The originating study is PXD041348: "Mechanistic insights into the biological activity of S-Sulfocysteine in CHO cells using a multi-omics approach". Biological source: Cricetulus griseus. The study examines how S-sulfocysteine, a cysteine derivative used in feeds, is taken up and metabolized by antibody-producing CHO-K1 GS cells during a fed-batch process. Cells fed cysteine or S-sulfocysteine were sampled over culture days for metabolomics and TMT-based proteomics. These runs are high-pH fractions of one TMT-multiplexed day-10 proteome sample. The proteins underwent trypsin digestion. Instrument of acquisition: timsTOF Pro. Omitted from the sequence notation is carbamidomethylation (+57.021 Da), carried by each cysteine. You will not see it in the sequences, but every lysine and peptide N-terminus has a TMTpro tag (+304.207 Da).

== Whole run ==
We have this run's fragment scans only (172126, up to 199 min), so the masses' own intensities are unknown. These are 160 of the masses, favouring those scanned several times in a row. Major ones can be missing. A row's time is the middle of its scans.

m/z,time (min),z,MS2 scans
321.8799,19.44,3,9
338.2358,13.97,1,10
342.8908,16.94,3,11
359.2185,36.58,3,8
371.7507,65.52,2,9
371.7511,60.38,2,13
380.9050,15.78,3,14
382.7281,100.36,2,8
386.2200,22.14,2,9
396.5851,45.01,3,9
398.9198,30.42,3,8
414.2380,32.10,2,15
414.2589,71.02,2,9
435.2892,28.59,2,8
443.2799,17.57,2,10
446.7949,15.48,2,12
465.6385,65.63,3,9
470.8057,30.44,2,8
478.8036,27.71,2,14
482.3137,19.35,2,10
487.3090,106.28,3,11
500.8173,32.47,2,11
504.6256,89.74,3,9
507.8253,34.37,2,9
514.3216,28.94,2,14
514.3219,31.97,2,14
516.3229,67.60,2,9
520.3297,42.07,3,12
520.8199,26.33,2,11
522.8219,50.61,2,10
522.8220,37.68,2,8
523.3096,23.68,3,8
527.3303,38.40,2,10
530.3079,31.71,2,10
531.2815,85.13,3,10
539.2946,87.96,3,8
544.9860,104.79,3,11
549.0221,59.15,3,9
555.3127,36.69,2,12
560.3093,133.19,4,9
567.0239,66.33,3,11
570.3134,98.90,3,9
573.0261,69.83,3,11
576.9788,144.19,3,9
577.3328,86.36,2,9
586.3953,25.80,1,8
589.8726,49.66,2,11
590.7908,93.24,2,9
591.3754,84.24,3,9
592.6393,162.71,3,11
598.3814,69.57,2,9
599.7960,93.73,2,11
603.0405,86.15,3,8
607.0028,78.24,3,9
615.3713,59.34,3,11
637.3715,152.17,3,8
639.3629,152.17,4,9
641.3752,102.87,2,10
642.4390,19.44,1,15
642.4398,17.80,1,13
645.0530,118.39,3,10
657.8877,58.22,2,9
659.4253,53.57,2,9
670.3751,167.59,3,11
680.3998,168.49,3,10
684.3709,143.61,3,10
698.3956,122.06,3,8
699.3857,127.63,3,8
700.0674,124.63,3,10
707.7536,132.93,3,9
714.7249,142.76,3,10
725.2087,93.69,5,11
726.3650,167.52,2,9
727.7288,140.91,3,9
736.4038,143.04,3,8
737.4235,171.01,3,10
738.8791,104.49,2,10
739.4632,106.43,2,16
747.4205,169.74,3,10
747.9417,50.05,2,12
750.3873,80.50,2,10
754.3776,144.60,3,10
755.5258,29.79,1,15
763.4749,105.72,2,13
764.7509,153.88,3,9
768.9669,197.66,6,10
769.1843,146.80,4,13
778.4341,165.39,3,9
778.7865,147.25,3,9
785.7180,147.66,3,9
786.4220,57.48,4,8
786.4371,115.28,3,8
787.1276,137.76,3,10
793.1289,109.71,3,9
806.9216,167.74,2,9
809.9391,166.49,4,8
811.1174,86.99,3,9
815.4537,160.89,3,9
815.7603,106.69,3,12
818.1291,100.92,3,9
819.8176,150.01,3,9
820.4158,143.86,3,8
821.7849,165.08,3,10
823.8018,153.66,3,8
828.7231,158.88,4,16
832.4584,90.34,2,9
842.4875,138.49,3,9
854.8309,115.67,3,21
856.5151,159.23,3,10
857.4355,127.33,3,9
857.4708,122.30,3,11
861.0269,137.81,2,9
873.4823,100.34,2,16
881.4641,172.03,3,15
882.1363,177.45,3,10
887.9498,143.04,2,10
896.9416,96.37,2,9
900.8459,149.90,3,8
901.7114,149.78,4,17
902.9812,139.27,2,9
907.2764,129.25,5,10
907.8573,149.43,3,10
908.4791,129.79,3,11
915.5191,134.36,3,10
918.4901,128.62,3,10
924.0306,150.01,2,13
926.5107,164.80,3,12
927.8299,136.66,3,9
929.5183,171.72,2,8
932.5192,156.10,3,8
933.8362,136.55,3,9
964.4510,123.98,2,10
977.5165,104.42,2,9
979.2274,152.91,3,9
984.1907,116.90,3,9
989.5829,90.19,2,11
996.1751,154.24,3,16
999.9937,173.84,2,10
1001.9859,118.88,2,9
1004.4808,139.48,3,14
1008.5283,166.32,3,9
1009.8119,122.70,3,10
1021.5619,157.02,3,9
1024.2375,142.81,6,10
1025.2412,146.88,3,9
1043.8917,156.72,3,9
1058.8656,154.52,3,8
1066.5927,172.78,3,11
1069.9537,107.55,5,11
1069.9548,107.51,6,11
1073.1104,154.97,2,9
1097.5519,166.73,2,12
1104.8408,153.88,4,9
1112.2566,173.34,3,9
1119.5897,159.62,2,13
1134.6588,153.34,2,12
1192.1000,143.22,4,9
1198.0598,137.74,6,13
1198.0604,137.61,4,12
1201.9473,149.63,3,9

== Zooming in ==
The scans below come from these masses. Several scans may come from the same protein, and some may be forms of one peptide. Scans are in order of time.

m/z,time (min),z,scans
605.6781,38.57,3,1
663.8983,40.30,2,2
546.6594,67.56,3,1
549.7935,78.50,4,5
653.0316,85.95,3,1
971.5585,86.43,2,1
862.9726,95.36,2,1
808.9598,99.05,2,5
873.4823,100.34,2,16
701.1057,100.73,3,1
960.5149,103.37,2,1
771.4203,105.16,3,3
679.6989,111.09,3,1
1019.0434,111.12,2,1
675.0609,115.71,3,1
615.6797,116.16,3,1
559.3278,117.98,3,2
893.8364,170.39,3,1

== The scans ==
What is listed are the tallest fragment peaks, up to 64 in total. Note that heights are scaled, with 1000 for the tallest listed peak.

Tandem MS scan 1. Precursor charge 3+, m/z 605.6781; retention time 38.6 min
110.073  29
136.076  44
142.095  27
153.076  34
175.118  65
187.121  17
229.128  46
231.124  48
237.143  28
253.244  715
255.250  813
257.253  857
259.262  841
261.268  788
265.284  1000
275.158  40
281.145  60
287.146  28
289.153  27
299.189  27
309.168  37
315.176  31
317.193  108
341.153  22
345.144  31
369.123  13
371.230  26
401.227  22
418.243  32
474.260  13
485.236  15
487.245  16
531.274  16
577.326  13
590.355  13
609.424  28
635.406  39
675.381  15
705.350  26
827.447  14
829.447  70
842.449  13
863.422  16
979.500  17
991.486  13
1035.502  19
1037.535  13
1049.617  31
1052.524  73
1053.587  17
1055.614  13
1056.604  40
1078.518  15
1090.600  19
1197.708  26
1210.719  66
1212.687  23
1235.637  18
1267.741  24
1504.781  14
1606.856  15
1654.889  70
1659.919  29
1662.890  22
Shortlist: {"KSQGTSAEGSVR": "very likely"}
Fragment ions:
110.073  29 unknown
136.076  44 unknown
142.095  27 unknown
153.076  34 unknown
175.118  65 y1
187.121  17 unknown
229.128  46 unknown
231.124  48 unknown
237.143  28 unknown
253.244  715 unknown
255.250  813 unknown
257.253  857 unknown
259.262  841 unknown
261.268  788 unknown
265.284  1000 unknown
275.158  40 unknown
281.145  60 unknown
287.146  28 unknown
289.153  27 unknown
299.189  27 unknown
309.168  37 unknown
315.176  31 unknown
317.193  108 unknown
341.153  22 unknown
345.144  31 unknown
369.123  13 unknown
371.230  26 unknown
401.227  22 unknown
418.243  32 y4
474.260  13 unknown
485.236  15 unknown
487.245  16 y10-H2O(2+)
531.274  16 unknown
577.326  13 unknown
590.355  13 b6-H2O(2+)
609.424  28 unknown
635.406  39 unknown
675.381  15 unknown
705.350  26 y7
827.447  14 unknown
829.447  70 unknown
842.449  13 unknown
863.422  16 y9
979.500  17 unknown
991.486  13 y10
1035.502  19 unknown
1037.535  13 unknown
1049.617  31 unknown
1052.524  73 unknown
1053.587  17 unknown
1055.614  13 unknown
1056.604  40 unknown
1078.518  15 y11
1090.600  19 unknown
1197.708  26 b6
1210.719  66 unknown
1212.687  23 unknown
1235.637  18 unknown
1267.741  24 unknown
1504.781  14 unknown
1606.856  15 unknown
1654.889  70 unknown
1659.919  29 unknown
1662.890  22 unknown

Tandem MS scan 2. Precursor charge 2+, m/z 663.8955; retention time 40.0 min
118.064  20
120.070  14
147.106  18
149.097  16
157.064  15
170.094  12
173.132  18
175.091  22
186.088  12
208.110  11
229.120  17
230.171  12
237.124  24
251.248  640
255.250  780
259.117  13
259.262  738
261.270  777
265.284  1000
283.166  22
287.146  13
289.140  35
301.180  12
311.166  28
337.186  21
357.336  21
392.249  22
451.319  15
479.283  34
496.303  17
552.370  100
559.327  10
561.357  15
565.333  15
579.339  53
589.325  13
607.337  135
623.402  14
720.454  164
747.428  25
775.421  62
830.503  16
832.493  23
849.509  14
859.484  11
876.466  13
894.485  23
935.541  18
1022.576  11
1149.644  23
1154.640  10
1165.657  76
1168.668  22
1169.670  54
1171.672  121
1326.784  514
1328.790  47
Shortlist: {"SSQPATK": "very likely"}
Fragment ions:
118.064  20 unknown
120.070  14 unknown
147.106  18 unknown
149.097  16 unknown
157.064  15 unknown
170.094  12 unknown
173.132  18 unknown
175.091  22 unknown
186.088  12 unknown
208.110  11 unknown
229.120  17 unknown
230.171  12 unknown
237.124  24 unknown
251.248  640 unknown
255.250  780 unknown
259.117  13 unknown
259.262  738 unknown
261.270  777 unknown
265.284  1000 unknown
283.166  22 unknown
287.146  13 unknown
289.140  35 unknown
301.180  12 unknown
311.166  28 unknown
337.186  21 unknown
357.336  21 unknown
392.249  22 b1
451.319  15 y1
479.283  34 b2
496.303  17 unknown
552.370  100 y2
559.327  10 unknown
561.357  15 unknown
565.333  15 unknown
579.339  53 a3
589.325  13 b3-H2O
607.337  135 b3
623.402  14 y3
720.454  164 y4
747.428  25 a5
775.421  62 b5
830.503  16 y5-H2O
832.493  23 unknown
849.509  14 unknown
859.484  11 unknown
876.466  13 b6
894.485  23 unknown
935.541  18 y6
1022.576  11 unknown
1149.644  23 unknown
1154.640  10 unknown
1165.657  76 unknown
1168.668  22 unknown
1169.670  54 unknown
1171.672  121 unknown
1326.784  514 prec
1328.790  47 unknown

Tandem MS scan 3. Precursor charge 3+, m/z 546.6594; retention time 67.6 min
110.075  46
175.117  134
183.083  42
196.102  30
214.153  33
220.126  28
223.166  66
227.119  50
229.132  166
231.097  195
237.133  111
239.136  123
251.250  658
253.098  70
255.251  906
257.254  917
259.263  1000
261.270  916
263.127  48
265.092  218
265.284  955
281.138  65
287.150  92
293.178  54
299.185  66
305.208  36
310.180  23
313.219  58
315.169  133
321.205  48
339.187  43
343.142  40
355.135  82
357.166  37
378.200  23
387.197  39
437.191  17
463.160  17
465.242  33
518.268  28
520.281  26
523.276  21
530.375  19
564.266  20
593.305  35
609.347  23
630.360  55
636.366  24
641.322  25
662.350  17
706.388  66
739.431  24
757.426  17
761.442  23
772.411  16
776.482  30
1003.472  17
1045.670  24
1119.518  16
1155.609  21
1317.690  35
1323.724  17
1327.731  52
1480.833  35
Shortlist: {"CQLIKPDR": "very likely"}
Fragment ions:
110.075  46 unknown
175.117  134 y1
183.083  42 unknown
196.102  30 unknown
214.153  33 unknown
220.126  28 unknown
223.166  66 unknown
227.119  50 unknown
229.132  166 unknown
231.097  195 unknown
237.133  111 unknown
239.136  123 unknown
251.250  658 unknown
253.098  70 unknown
255.251  906 unknown
257.254  917 unknown
259.263  1000 unknown
261.270  916 unknown
263.127  48 unknown
265.092  218 unknown
265.284  955 unknown
281.138  65 unknown
287.150  92 unknown
293.178  54 unknown
299.185  66 unknown
305.208  36 unknown
310.180  23 unknown
313.219  58 unknown
315.169  133 unknown
321.205  48 unknown
339.187  43 unknown
343.142  40 unknown
355.135  82 unknown
357.166  37 unknown
378.200  23 unknown
387.197  39 y3
437.191  17 unknown
463.160  17 unknown
465.242  33 b1
518.268  28 unknown
520.281  26 unknown
523.276  21 unknown
530.375  19 unknown
564.266  20 unknown
593.305  35 b2
609.347  23 unknown
630.360  55 unknown
636.366  24 unknown
641.322  25 unknown
662.350  17 unknown
706.388  66 b3
739.431  24 unknown
757.426  17 unknown
761.442  23 unknown
772.411  16 unknown
776.482  30 unknown
1003.472  17 unknown
1045.670  24 y6
1119.518  16 unknown
1155.609  21 unknown
1317.690  35 unknown
1323.724  17 unknown
1327.731  52 unknown
1480.833  35 unknown

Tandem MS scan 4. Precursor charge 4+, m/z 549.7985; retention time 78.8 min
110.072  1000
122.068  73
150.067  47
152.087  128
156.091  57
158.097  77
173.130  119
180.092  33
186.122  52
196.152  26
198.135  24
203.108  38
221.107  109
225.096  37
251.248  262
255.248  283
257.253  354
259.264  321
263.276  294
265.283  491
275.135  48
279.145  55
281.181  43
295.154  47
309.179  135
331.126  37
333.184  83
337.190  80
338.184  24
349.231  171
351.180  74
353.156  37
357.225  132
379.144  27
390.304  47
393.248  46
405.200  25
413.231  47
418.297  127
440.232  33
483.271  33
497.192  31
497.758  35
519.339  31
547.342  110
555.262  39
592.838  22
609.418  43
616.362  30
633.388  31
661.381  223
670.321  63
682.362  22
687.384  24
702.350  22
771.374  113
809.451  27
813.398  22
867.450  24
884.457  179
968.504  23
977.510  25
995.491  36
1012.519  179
Shortlist: {"LENVSLSHQLTETQHR": "near certain"}
Fragment ions:
110.072  1000 imm H
122.068  73 unknown
150.067  47 unknown
152.087  128 unknown
156.091  57 unknown
158.097  77 unknown
173.130  119 unknown
180.092  33 unknown
186.122  52 unknown
196.152  26 unknown
198.135  24 unknown
203.108  38 unknown
221.107  109 unknown
225.096  37 unknown
251.248  262 unknown
255.248  283 unknown
257.253  354 unknown
259.264  321 unknown
263.276  294 unknown
265.283  491 unknown
275.135  48 unknown
279.145  55 unknown
281.181  43 unknown
295.154  47 y2-NH3
309.179  135 unknown
331.126  37 unknown
333.184  83 unknown
337.190  80 unknown
338.184  24 int(LSH)
349.231  171 unknown
351.180  74 unknown
353.156  37 int(SHQ)
357.225  132 unknown
379.144  27 unknown
390.304  47 a1
393.248  46 unknown
405.200  25 unknown
413.231  47 unknown
418.297  127 b1
440.232  33 y3
483.271  33 unknown
497.192  31 unknown
497.758  35 y8-H2O(2+)
519.339  31 a2
547.342  110 b2
555.262  39 unknown
592.838  22 b8(2+)
609.418  43 unknown
616.362  30 unknown
633.388  31 a3
661.381  223 b3
670.321  63 y5
682.362  22 unknown
687.384  24 unknown
702.350  22 unknown
771.374  113 y6
809.451  27 unknown
813.398  22 unknown
867.450  24 unknown
884.457  179 y7
968.504  23 unknown
977.510  25 unknown
995.491  36 y8-NH3
1012.519  179 y8

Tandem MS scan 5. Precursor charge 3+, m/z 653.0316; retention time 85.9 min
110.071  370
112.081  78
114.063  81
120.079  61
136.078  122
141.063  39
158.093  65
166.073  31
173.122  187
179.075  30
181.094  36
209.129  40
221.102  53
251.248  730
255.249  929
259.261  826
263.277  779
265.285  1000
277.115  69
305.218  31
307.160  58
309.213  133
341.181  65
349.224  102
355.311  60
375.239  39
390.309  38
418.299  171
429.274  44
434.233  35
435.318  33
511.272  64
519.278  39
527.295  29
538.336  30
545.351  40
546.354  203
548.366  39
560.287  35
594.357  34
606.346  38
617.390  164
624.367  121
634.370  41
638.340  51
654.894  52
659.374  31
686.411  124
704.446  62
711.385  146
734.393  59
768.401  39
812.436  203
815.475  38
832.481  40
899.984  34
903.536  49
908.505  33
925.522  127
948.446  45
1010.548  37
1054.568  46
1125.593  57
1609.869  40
Shortlist: {"LQASQAEITSLQHAR": "near certain"}
Fragment ions:
110.071  370 imm H
112.081  78 unknown
114.063  81 unknown
120.079  61 unknown
136.078  122 unknown
141.063  39 unknown
158.093  65 y1-NH3
166.073  31 unknown
173.122  187 unknown
179.075  30 unknown
181.094  36 unknown
209.129  40 unknown
221.102  53 unknown
251.248  730 unknown
255.249  929 unknown
259.261  826 unknown
263.277  779 unknown
265.285  1000 unknown
277.115  69 unknown
305.218  31 unknown
307.160  58 unknown
309.213  133 unknown
341.181  65 unknown
349.224  102 unknown
355.311  60 unknown
375.239  39 unknown
390.309  38 a1
418.299  171 b1
429.274  44 unknown
434.233  35 unknown
435.318  33 unknown
511.272  64 y4
519.278  39 y9-NH3(2+)
527.295  29 unknown
538.336  30 unknown
545.351  40 unknown
546.354  203 b2
548.366  39 unknown
560.287  35 unknown
594.357  34 unknown
606.346  38 unknown
617.390  164 b3
624.367  121 y5
634.370  41 unknown
638.340  51 unknown
654.894  52 unknown
659.374  31 unknown
686.411  124 b4-H2O
704.446  62 unknown
711.385  146 y6
734.393  59 unknown
768.401  39 unknown
812.436  203 y7
815.475  38 unknown
832.481  40 b5
899.984  34 unknown
903.536  49 b6
908.505  33 y8-NH3
925.522  127 y8
948.446  45 unknown
1010.548  37 unknown
1054.568  46 y9
1125.593  57 y10
1609.869  40 unknown

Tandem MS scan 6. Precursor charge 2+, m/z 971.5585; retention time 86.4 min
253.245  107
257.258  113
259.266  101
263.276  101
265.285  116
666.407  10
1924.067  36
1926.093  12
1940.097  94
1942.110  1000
Shortlist: {"QLTSTQEALQSK": "toss-up"}
Fragment ions:
253.245  107 unknown
257.258  113 unknown
259.266  101 unknown
263.276  101 unknown
265.285  116 unknown
666.407  10 y3
1924.067  36 unknown
1926.093  12 unknown
1940.097  94 unknown
1942.110  1000 prec

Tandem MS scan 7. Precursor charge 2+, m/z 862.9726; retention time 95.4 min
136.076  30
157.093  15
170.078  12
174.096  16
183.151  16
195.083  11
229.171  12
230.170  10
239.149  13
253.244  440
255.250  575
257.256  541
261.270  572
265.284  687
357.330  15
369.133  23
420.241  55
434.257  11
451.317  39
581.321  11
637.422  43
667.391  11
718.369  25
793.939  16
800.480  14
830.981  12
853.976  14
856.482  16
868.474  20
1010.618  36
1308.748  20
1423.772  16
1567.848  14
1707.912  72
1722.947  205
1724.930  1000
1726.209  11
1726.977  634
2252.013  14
Shortlist: {"EFYLSNSEK": "very likely"}
Fragment ions:
136.076  30 imm Y
157.093  15 unknown
170.078  12 unknown
174.096  16 unknown
183.151  16 unknown
195.083  11 unknown
229.171  12 unknown
230.170  10 unknown
239.149  13 unknown
253.244  440 unknown
255.250  575 unknown
257.256  541 unknown
261.270  572 unknown
265.284  687 unknown
357.330  15 unknown
369.133  23 unknown
420.241  55 unknown
434.257  11 b1
451.317  39 y1
581.321  11 b2
637.422  43 unknown
667.391  11 y3
718.369  25 unknown
793.939  16 unknown
800.480  14 unknown
830.981  12 unknown
853.976  14 unknown
856.482  16 unknown
868.474  20 y5
1010.618  36 unknown
1308.748  20 unknown
1423.772  16 unknown
1567.848  14 unknown
1707.912  72 unknown
1722.947  205 unknown
1724.930  1000 prec
1726.209  11 unknown
1726.977  634 unknown
2252.013  14 unknown

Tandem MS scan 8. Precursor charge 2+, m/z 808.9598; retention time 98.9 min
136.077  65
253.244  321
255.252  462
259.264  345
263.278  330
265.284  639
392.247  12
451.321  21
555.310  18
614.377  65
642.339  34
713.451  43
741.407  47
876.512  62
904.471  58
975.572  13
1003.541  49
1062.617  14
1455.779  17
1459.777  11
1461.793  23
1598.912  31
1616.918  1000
Shortlist: {"SYSVYVYK": "very likely"}
Fragment ions:
136.077  65 imm Y
253.244  321 unknown
255.252  462 unknown
259.264  345 unknown
263.278  330 unknown
265.284  639 unknown
392.247  12 b1
451.321  21 y1
555.310  18 b2
614.377  65 y2
642.339  34 b3
713.451  43 y3
741.407  47 b4
876.512  62 y4
904.471  58 b5
975.572  13 y5
1003.541  49 b6
1062.617  14 y6
1455.779  17 unknown
1459.777  11 unknown
1461.793  23 unknown
1598.912  31 unknown
1616.918  1000 prec

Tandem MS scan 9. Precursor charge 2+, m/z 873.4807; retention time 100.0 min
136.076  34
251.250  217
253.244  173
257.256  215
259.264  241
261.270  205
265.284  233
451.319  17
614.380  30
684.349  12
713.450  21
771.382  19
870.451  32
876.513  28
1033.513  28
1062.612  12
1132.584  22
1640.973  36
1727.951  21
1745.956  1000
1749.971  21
Relative to scan 8, the neutral mass is about 129.04 Da heavier. Shared peaks include that scan's y1, y2, y3, y4 and y6. Shifted by that mass: that scan's b2 to 684.35 (b3 here), b3 to 771.38 (b4 here), b4 to 870.45 (b5 here), b5 to 1033.51 (b6 here), b6 to 1132.58 (b7 here).
Shortlist: {"ESYSVYVYK": "very likely"}
Fragment ions:
136.076  34 imm Y
251.250  217 unknown
253.244  173 unknown
257.256  215 unknown
259.264  241 unknown
261.270  205 unknown
265.284  233 unknown
451.319  17 y1
614.380  30 y2
684.349  12 b3
713.450  21 y3
771.382  19 b4
870.451  32 b5
876.513  28 y4
1033.513  28 b6
1062.612  12 y6
1132.584  22 b7
1640.973  36 unknown
1727.951  21 unknown
1745.956  1000 prec
1749.971  21 unknown

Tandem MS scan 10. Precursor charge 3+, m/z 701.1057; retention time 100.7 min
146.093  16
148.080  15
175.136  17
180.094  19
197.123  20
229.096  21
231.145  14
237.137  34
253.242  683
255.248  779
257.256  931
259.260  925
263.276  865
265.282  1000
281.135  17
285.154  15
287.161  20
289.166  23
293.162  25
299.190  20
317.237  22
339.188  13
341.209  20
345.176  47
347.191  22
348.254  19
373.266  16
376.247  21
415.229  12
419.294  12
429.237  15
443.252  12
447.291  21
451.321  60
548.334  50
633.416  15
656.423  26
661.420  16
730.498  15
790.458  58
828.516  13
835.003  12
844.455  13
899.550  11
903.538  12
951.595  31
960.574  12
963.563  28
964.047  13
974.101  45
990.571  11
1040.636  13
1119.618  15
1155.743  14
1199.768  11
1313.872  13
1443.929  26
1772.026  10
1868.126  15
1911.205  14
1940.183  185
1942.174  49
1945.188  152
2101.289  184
Shortlist: {"AATLELSEVKK": "very likely"}
Fragment ions:
146.093  16 unknown
148.080  15 unknown
175.136  17 unknown
180.094  19 unknown
197.123  20 unknown
229.096  21 unknown
231.145  14 unknown
237.137  34 unknown
253.242  683 unknown
255.248  779 unknown
257.256  931 unknown
259.260  925 unknown
263.276  865 unknown
265.282  1000 unknown
281.135  17 unknown
285.154  15 unknown
287.161  20 unknown
289.166  23 unknown
293.162  25 unknown
299.190  20 unknown
317.237  22 unknown
339.188  13 unknown
341.209  20 unknown
345.176  47 unknown
347.191  22 unknown
348.254  19 a1
373.266  16 unknown
376.247  21 b1
415.229  12 unknown
419.294  12 a2
429.237  15 unknown
443.252  12 unknown
447.291  21 b2
451.321  60 y1
548.334  50 b3
633.416  15 unknown
656.423  26 y6(2+)
661.420  16 b4
730.498  15 unknown
790.458  58 b5
828.516  13 unknown
835.003  12 unknown
844.455  13 unknown
899.550  11 unknown
903.538  12 b6
951.595  31 unknown
960.574  12 unknown
963.563  28 unknown
964.047  13 unknown
974.101  45 unknown
990.571  11 b7
1040.636  13 unknown
1119.618  15 b8
1155.743  14 unknown
1199.768  11 unknown
1313.872  13 unknown
1443.929  26 unknown
1772.026  10 unknown
1868.126  15 unknown
1911.205  14 unknown
1940.183  185 unknown
1942.174  49 unknown
1945.188  152 unknown
2101.289  184 prec

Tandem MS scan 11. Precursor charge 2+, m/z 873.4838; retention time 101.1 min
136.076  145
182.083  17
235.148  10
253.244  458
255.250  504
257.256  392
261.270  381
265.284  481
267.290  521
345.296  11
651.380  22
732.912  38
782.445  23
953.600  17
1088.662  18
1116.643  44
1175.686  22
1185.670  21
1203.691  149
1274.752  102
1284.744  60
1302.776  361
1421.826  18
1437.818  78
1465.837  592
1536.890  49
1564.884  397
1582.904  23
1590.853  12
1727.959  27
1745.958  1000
Shortlist: {"KESYSVYVY": "near certain"}
Fragment ions:
136.076  145 imm Y
182.083  17 y1
235.148  10 unknown
253.244  458 unknown
255.250  504 unknown
257.256  392 unknown
261.270  381 unknown
265.284  481 unknown
267.290  521 unknown
345.296  11 unknown
651.380  22 unknown
732.912  38 unknown
782.445  23 unknown
953.600  17 b3
1088.662  18 unknown
1116.643  44 b4
1175.686  22 unknown
1185.670  21 b5-H2O
1203.691  149 b5
1274.752  102 unknown
1284.744  60 b6-H2O
1302.776  361 b6
1421.826  18 unknown
1437.818  78 unknown
1465.837  592 b7
1536.890  49 unknown
1564.884  397 b8
1582.904  23 unknown
1590.853  12 unknown
1727.959  27 unknown
1745.958  1000 unknown

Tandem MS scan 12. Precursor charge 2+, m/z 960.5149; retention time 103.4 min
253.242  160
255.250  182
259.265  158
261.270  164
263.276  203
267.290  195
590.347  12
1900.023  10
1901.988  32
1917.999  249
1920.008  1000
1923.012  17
Shortlist: {"GIDGNGFSLGCSK": "toss-up"}
Fragment ions:
253.242  160 unknown
255.250  182 unknown
259.265  158 unknown
261.270  164 unknown
263.276  203 unknown
267.290  195 unknown
590.347  12 b3
1900.023  10 unknown
1901.988  32 unknown
1917.999  249 unknown
1920.008  1000 prec
1923.012  17 unknown

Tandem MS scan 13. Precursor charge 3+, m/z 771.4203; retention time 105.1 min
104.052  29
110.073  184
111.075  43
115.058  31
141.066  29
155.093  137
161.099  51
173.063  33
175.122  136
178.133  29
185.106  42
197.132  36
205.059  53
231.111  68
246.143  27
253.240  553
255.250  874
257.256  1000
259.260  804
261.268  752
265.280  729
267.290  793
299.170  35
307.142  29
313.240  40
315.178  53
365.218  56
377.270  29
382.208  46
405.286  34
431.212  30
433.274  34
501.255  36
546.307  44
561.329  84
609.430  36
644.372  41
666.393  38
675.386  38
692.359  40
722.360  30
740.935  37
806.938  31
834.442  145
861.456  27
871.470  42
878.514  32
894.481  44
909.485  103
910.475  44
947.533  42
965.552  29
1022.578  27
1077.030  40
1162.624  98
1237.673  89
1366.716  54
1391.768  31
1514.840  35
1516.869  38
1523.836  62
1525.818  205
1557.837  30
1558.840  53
Shortlist: {"QQMAALQSQLHQVQLER": "very likely"}
Fragment ions:
104.052  29 imm M
110.073  184 imm H
111.075  43 imm H isotope
115.058  31 unknown
141.066  29 unknown
155.093  137 unknown
161.099  51 unknown
173.063  33 unknown
175.122  136 y1
178.133  29 unknown
185.106  42 unknown
197.132  36 unknown
205.059  53 unknown
231.111  68 unknown
246.143  27 unknown
253.240  553 unknown
255.250  874 unknown
257.256  1000 unknown
259.260  804 unknown
261.268  752 unknown
265.280  729 unknown
267.290  793 unknown
299.170  35 unknown
307.142  29 unknown
313.240  40 unknown
315.178  53 unknown
365.218  56 unknown
377.270  29 unknown
382.208  46 unknown
405.286  34 a1
431.212  30 unknown
433.274  34 b1
501.255  36 unknown
546.307  44 unknown
561.329  84 b2
609.430  36 unknown
644.372  41 y5
666.393  38 unknown
675.386  38 unknown
692.359  40 b3
722.360  30 unknown
740.935  37 unknown
806.938  31 unknown
834.442  145 b5
861.456  27 unknown
871.470  42 unknown
878.514  32 unknown
894.481  44 unknown
909.485  103 y7
910.475  44 unknown
947.533  42 b6
965.552  29 unknown
1022.578  27 y8
1077.030  40 unknown
1162.624  98 b8
1237.673  89 y10
1366.716  54 unknown
1391.768  31 unknown
1514.840  35 unknown
1516.869  38 unknown
1523.836  62 unknown
1525.818  205 unknown
1557.837  30 unknown
1558.840  53 unknown

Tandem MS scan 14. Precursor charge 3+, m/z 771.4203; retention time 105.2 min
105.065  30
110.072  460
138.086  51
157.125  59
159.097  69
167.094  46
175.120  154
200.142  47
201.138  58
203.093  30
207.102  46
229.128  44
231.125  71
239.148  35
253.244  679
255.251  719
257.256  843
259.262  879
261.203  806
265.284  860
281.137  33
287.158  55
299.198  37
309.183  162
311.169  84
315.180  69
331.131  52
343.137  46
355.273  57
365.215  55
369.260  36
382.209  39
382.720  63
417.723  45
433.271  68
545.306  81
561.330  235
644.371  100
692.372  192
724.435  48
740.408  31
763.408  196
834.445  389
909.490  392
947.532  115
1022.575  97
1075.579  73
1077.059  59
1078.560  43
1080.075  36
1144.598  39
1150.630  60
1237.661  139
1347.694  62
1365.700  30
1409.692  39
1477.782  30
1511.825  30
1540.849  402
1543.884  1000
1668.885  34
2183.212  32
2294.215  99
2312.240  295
Same precursor as scan 13 and at about the same time. The peaks in common include that scan's b3, b5, b6, y1, y5, y7, y8 and y10.
Shortlist: {"QQMAALQSQLHQVQLER": "near certain"}
Fragment ions:
105.065  30 unknown
110.072  460 imm H
138.086  51 unknown
157.125  59 unknown
159.097  69 unknown
167.094  46 unknown
175.120  154 y1
200.142  47 unknown
201.138  58 unknown
203.093  30 unknown
207.102  46 unknown
229.128  44 unknown
231.125  71 unknown
239.148  35 unknown
253.244  679 unknown
255.251  719 unknown
257.256  843 unknown
259.262  879 unknown
261.203  806 unknown
265.284  860 unknown
281.137  33 unknown
287.158  55 unknown
299.198  37 unknown
309.183  162 unknown
311.169  84 unknown
315.180  69 unknown
331.131  52 unknown
343.137  46 unknown
355.273  57 unknown
365.215  55 unknown
369.260  36 unknown
382.209  39 unknown
382.720  63 unknown
417.723  45 unknown
433.271  68 b1
545.306  81 y4
561.330  235 b2
644.371  100 y5
692.372  192 b3
724.435  48 unknown
740.408  31 unknown
763.408  196 b4
834.445  389 b5
909.490  392 y7
947.532  115 b6
1022.575  97 y8
1075.579  73 b7
1077.059  59 unknown
1078.560  43 unknown
1080.075  36 unknown
1144.598  39 b8-H2O
1150.630  60 y9
1237.661  139 y10
1347.694  62 y11-H2O
1365.700  30 unknown
1409.692  39 unknown
1477.782  30 unknown
1511.825  30 unknown
1540.849  402 unknown
1543.884  1000 unknown
1668.885  34 b12
2183.212  32 unknown
2294.215  99 unknown
2312.240  295 prec

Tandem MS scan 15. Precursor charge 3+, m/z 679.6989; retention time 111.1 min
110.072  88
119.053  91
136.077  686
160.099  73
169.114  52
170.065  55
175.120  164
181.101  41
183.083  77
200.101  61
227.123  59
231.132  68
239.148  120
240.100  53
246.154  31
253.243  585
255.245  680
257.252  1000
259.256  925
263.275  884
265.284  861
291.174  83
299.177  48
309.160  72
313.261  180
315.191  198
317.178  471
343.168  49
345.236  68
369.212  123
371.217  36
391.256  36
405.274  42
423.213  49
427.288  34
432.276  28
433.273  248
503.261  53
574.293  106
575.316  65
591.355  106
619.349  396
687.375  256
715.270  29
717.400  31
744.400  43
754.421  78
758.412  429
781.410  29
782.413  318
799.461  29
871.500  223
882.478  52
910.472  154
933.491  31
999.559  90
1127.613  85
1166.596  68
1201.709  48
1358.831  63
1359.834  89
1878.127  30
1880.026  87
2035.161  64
Shortlist: {"QWYQQQLALAQEAR": "near certain"}
Fragment ions:
110.072  88 unknown
119.053  91 unknown
136.077  686 imm Y
160.099  73 unknown
169.114  52 unknown
170.065  55 unknown
175.120  164 y1
181.101  41 unknown
183.083  77 unknown
200.101  61 unknown
227.123  59 unknown
231.132  68 unknown
239.148  120 unknown
240.100  53 unknown
246.154  31 y2
253.243  585 unknown
255.245  680 unknown
257.252  1000 unknown
259.256  925 unknown
263.275  884 unknown
265.284  861 unknown
291.174  83 unknown
299.177  48 unknown
309.160  72 unknown
313.261  180 unknown
315.191  198 unknown
317.178  471 unknown
343.168  49 unknown
345.236  68 unknown
369.212  123 unknown
371.217  36 unknown
391.256  36 unknown
405.274  42 a1
423.213  49 unknown
427.288  34 unknown
432.276  28 unknown
433.273  248 b1
503.261  53 y4
574.293  106 y5
575.316  65 unknown
591.355  106 a2
619.349  396 b2
687.375  256 y6
715.270  29 unknown
717.400  31 unknown
744.400  43 unknown
754.421  78 a3
758.412  429 y7
781.410  29 unknown
782.413  318 b3
799.461  29 unknown
871.500  223 y8
882.478  52 a4
910.472  154 b4
933.491  31 unknown
999.559  90 y9
1127.613  85 y10
1166.596  68 b6
1201.709  48 unknown
1358.831  63 unknown
1359.834  89 unknown
1878.127  30 unknown
1880.026  87 unknown
2035.161  64 unknown

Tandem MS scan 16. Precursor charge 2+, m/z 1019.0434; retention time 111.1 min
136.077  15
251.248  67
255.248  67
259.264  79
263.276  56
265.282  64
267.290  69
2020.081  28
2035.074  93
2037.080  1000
Shortlist: {"QWYQQQLALAQEAR": "toss-up"}
Fragment ions:
136.077  15 imm Y
251.248  67 unknown
255.248  67 unknown
259.264  79 unknown
263.276  56 unknown
265.282  64 unknown
267.290  69 unknown
2020.081  28 unknown
2035.074  93 unknown
2037.080  1000 prec

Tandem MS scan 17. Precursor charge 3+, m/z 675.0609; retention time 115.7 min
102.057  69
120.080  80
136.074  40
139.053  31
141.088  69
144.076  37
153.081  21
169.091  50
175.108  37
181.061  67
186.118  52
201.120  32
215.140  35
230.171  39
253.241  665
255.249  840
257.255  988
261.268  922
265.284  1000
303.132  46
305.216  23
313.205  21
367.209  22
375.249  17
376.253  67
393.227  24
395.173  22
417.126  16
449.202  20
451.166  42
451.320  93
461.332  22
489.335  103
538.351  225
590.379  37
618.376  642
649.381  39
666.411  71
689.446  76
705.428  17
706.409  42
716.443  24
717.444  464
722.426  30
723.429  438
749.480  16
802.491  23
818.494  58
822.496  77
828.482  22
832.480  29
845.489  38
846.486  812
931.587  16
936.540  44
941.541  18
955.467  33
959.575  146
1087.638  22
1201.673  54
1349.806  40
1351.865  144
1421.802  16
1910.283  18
Shortlist: {"ALEVELQNVGQSK": "near certain"}
Fragment ions:
102.057  69 unknown
120.080  80 unknown
136.074  40 unknown
139.053  31 unknown
141.088  69 unknown
144.076  37 unknown
153.081  21 unknown
169.091  50 unknown
175.108  37 unknown
181.061  67 unknown
186.118  52 unknown
201.120  32 unknown
215.140  35 unknown
230.171  39 unknown
253.241  665 unknown
255.249  840 unknown
257.255  988 unknown
261.268  922 unknown
265.284  1000 unknown
303.132  46 unknown
305.216  23 whole tag
313.205  21 unknown
367.209  22 unknown
375.249  17 unknown
376.253  67 b1
393.227  24 unknown
395.173  22 unknown
417.126  16 unknown
449.202  20 unknown
451.166  42 unknown
451.320  93 y1
461.332  22 unknown
489.335  103 b2
538.351  225 y2
590.379  37 a3
618.376  642 b3
649.381  39 y3-NH3
666.411  71 y3
689.446  76 a4
705.428  17 y4-H2O
706.409  42 y4-NH3
716.443  24 unknown
717.444  464 b4
722.426  30 unknown
723.429  438 y4
749.480  16 unknown
802.491  23 unknown
818.494  58 a5
822.496  77 y5
828.482  22 b5-H2O
832.480  29 unknown
845.489  38 unknown
846.486  812 b5
931.587  16 unknown
936.540  44 y6
941.541  18 unknown
955.467  33 unknown
959.575  146 b6
1087.638  22 b7
1201.673  54 b8
1349.806  40 unknown
1351.865  144 unknown
1421.802  16 unknown
1910.283  18 unknown

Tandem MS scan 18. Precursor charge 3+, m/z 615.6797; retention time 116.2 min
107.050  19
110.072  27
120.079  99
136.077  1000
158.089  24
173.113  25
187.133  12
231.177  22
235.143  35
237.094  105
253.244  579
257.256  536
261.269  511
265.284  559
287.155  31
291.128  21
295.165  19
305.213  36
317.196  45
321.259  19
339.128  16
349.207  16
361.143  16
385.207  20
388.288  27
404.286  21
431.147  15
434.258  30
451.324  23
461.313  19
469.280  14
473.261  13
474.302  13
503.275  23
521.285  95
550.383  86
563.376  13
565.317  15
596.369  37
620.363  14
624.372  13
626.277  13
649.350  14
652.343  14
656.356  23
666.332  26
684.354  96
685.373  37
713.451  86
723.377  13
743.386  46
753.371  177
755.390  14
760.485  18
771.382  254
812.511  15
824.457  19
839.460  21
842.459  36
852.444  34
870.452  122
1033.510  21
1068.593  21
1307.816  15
Against scan 9, the neutral mass is about 99.07 Da heavier. The peaks in common include scan 9's b3, b4, b5 and b6. Moved by the same mass: scan 9's y1 to 550.38 (y2 here), y2 to 713.45 (y3 here), y3 to 812.51 (y4 here).
Shortlist: {"ESYSVYVYKV": "near certain"}
Fragment ions:
107.050  19 unknown
110.072  27 unknown
120.079  99 unknown
136.077  1000 imm Y
158.089  24 unknown
173.113  25 unknown
187.133  12 unknown
231.177  22 unknown
235.143  35 unknown
237.094  105 unknown
253.244  579 unknown
257.256  536 unknown
261.269  511 unknown
265.284  559 unknown
287.155  31 unknown
291.128  21 unknown
295.165  19 unknown
305.213  36 whole tag
317.196  45 unknown
321.259  19 unknown
339.128  16 unknown
349.207  16 unknown
361.143  16 unknown
385.207  20 unknown
388.288  27 unknown
404.286  21 unknown
431.147  15 unknown
434.258  30 b1
451.324  23 unknown
461.313  19 unknown
469.280  14 unknown
473.261  13 unknown
474.302  13 unknown
503.275  23 b2-H2O
521.285  95 b2
550.383  86 y2
563.376  13 unknown
565.317  15 unknown
596.369  37 unknown
620.363  14 unknown
624.372  13 unknown
626.277  13 unknown
649.350  14 unknown
652.343  14 unknown
656.356  23 a3
666.332  26 b3-H2O
684.354  96 b3
685.373  37 unknown
713.451  86 y3
723.377  13 unknown
743.386  46 a4
753.371  177 b4-H2O
755.390  14 unknown
760.485  18 unknown
771.382  254 b4
812.511  15 y4
824.457  19 unknown
839.460  21 unknown
842.459  36 a5
852.444  34 b5-H2O
870.452  122 b5
1033.510  21 b6
1068.593  21 unknown
1307.816  15 unknown

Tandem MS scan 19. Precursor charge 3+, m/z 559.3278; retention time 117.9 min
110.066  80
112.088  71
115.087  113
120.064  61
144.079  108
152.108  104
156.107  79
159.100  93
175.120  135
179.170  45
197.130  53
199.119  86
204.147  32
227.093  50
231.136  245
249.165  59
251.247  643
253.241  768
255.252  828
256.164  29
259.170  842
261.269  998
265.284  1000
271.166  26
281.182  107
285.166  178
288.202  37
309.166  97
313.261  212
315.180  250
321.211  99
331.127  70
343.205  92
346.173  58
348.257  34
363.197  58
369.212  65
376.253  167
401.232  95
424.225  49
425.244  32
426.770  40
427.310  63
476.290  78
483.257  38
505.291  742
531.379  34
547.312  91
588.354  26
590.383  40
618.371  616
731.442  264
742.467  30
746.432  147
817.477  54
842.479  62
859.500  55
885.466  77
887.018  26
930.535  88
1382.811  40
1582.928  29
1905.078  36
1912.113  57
Shortlist: {"AELQAQLAALSTR": "near certain"}
Fragment ions:
110.066  80 unknown
112.088  71 imm R-NH3
115.087  113 unknown
120.064  61 unknown
144.079  108 unknown
152.108  104 unknown
156.107  79 unknown
159.100  93 unknown
175.120  135 y1
179.170  45 unknown
197.130  53 unknown
199.119  86 unknown
204.147  32 unknown
227.093  50 unknown
231.136  245 unknown
249.165  59 unknown
251.247  643 unknown
253.241  768 unknown
255.252  828 unknown
256.164  29 int(LAA)
259.170  842 unknown
261.269  998 unknown
265.284  1000 unknown
271.166  26 unknown
281.182  107 unknown
285.166  178 unknown
288.202  37 unknown
309.166  97 unknown
313.261  212 unknown
315.180  250 unknown
321.211  99 unknown
331.127  70 unknown
343.205  92 unknown
346.173  58 y3-NH3
348.257  34 a1
363.197  58 y3
369.212  65 unknown
376.253  167 b1
401.232  95 unknown
424.225  49 unknown
425.244  32 unknown
426.770  40 unknown
427.310  63 unknown
476.290  78 y4
483.257  38 unknown
505.291  742 b2
531.379  34 unknown
547.312  91 y5
588.354  26 unknown
590.383  40 a3
618.371  616 b3
731.442  264 y7
742.467  30 unknown
746.432  147 b4
817.477  54 b5
842.479  62 y8-NH3
859.500  55 y8
885.466  77 unknown
887.018  26 unknown
930.535  88 y9
1382.811  40 b11-H2O
1582.928  29 unknown
1905.078  36 unknown
1912.113  57 unknown

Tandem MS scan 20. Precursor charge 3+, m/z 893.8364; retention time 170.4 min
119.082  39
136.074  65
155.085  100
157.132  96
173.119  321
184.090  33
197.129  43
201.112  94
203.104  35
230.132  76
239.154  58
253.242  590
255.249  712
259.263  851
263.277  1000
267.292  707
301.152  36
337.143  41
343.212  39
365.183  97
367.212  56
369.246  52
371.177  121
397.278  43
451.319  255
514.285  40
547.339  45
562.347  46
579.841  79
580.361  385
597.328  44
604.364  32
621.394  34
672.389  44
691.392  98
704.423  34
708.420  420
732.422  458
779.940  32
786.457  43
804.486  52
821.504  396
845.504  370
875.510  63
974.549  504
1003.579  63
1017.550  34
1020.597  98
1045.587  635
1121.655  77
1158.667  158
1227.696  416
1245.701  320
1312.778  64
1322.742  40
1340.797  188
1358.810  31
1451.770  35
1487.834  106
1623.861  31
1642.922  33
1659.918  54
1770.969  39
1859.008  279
Shortlist: {"LEGQLEALSLEATQALQEK": "near certain"}
Fragment ions:
119.082  39 unknown
136.074  65 unknown
155.085  100 unknown
157.132  96 unknown
173.119  321 unknown
184.090  33 unknown
197.129  43 unknown
201.112  94 unknown
203.104  35 unknown
230.132  76 unknown
239.154  58 unknown
253.242  590 unknown
255.249  712 unknown
259.263  851 unknown
263.277  1000 unknown
267.292  707 unknown
301.152  36 int(ATQ)
337.143  41 unknown
343.212  39 unknown
365.183  97 unknown
367.212  56 unknown
369.246  52 unknown
371.177  121 unknown
397.278  43 unknown
451.319  255 y1
514.285  40 unknown
547.339  45 b2
562.347  46 y2-H2O
579.841  79 unknown
580.361  385 y2
597.328  44 unknown
604.364  32 b3
621.394  34 unknown
672.389  44 unknown
691.392  98 y3-NH3
704.423  34 a4
708.420  420 y3
732.422  458 b4
779.940  32 unknown
786.457  43 unknown
804.486  52 y4-NH3
821.504  396 y4
845.504  370 b5
875.510  63 y5-NH3
974.549  504 b6
1003.579  63 y6-NH3
1017.550  34 unknown
1020.597  98 y6
1045.587  635 b7
1121.655  77 y7
1158.667  158 b8
1227.696  416 b9-H2O
1245.701  320 b9
1312.778  64 unknown
1322.742  40 unknown
1340.797  188 unknown
1358.810  31 unknown
1451.770  35 unknown
1487.834  106 b11
1623.861  31 unknown
1642.922  33 unknown
1659.918  54 b13
1770.969  39 unknown
1859.008  279 b15

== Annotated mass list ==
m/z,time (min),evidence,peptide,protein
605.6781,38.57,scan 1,KSQGTSAEGSVR,Golga3
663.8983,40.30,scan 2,SSQPATK,Golga3
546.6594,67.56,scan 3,CQLIKPDR,Zdhhc20
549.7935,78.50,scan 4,LENVSLSHQLTETQHR,Golga3
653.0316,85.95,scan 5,LQASQAEITSLQHAR,Golga3
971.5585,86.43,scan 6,QLTSTQEALQSK (uncertain),"Golga3, if the peptide is right"
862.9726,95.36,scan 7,EFYLSNSEK,Zdhhc20
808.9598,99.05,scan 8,SYSVYVYK,Histone H2B (G3HDT0)
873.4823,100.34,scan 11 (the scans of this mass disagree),KESYSVYVY,Histone H2B (G3HDT0)
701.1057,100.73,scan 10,AATLELSEVKK,Golga3
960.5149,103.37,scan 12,GIDGNGFSLGCSK (uncertain),"Zdhhc20, if the peptide is right"
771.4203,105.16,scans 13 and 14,QQMAALQSQLHQVQLER,Golga3
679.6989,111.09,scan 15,QWYQQQLALAQEAR,Golga3
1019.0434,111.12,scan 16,QWYQQQLALAQEAR (uncertain),"Golga3, if the peptide is right"
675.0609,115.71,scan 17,ALEVELQNVGQSK,Golga3
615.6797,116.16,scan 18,ESYSVYVYKV,Histone H2B (G3HDT0)
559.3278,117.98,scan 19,AELQAQLAALSTR,Golga3
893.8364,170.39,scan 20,LEGQLEALSLEATQALQEK,Golga3

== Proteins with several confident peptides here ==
- Scans 1, 2, 4, 5, 10, 13, 14, 15, 17, 19 and 20: 10 peptides of Golgin subfamily A member 3 isoform X1 (Golga3, A0A9J7GW86). These scans cover residues 120-131, 188-194, 427-458, 548-564, 571-599, 625-640, 1056-1068 and 1221-1231 of its 1501 residues. Scans 6 and 16 may belong here too.
- Scans 3 and 7: 2 peptides of Palmitoyltransferase (Zdhhc20, A0A8C2M959). These scans cover residues 92-100 and 140-147 of its 374 residues. Scan 12 may belong here too.
- Scans 8, 9, 11 and 18: 4 peptides of Histone H2B (I79_008696, G3HDT0). These scans cover residues 35-45 of its 139 residues.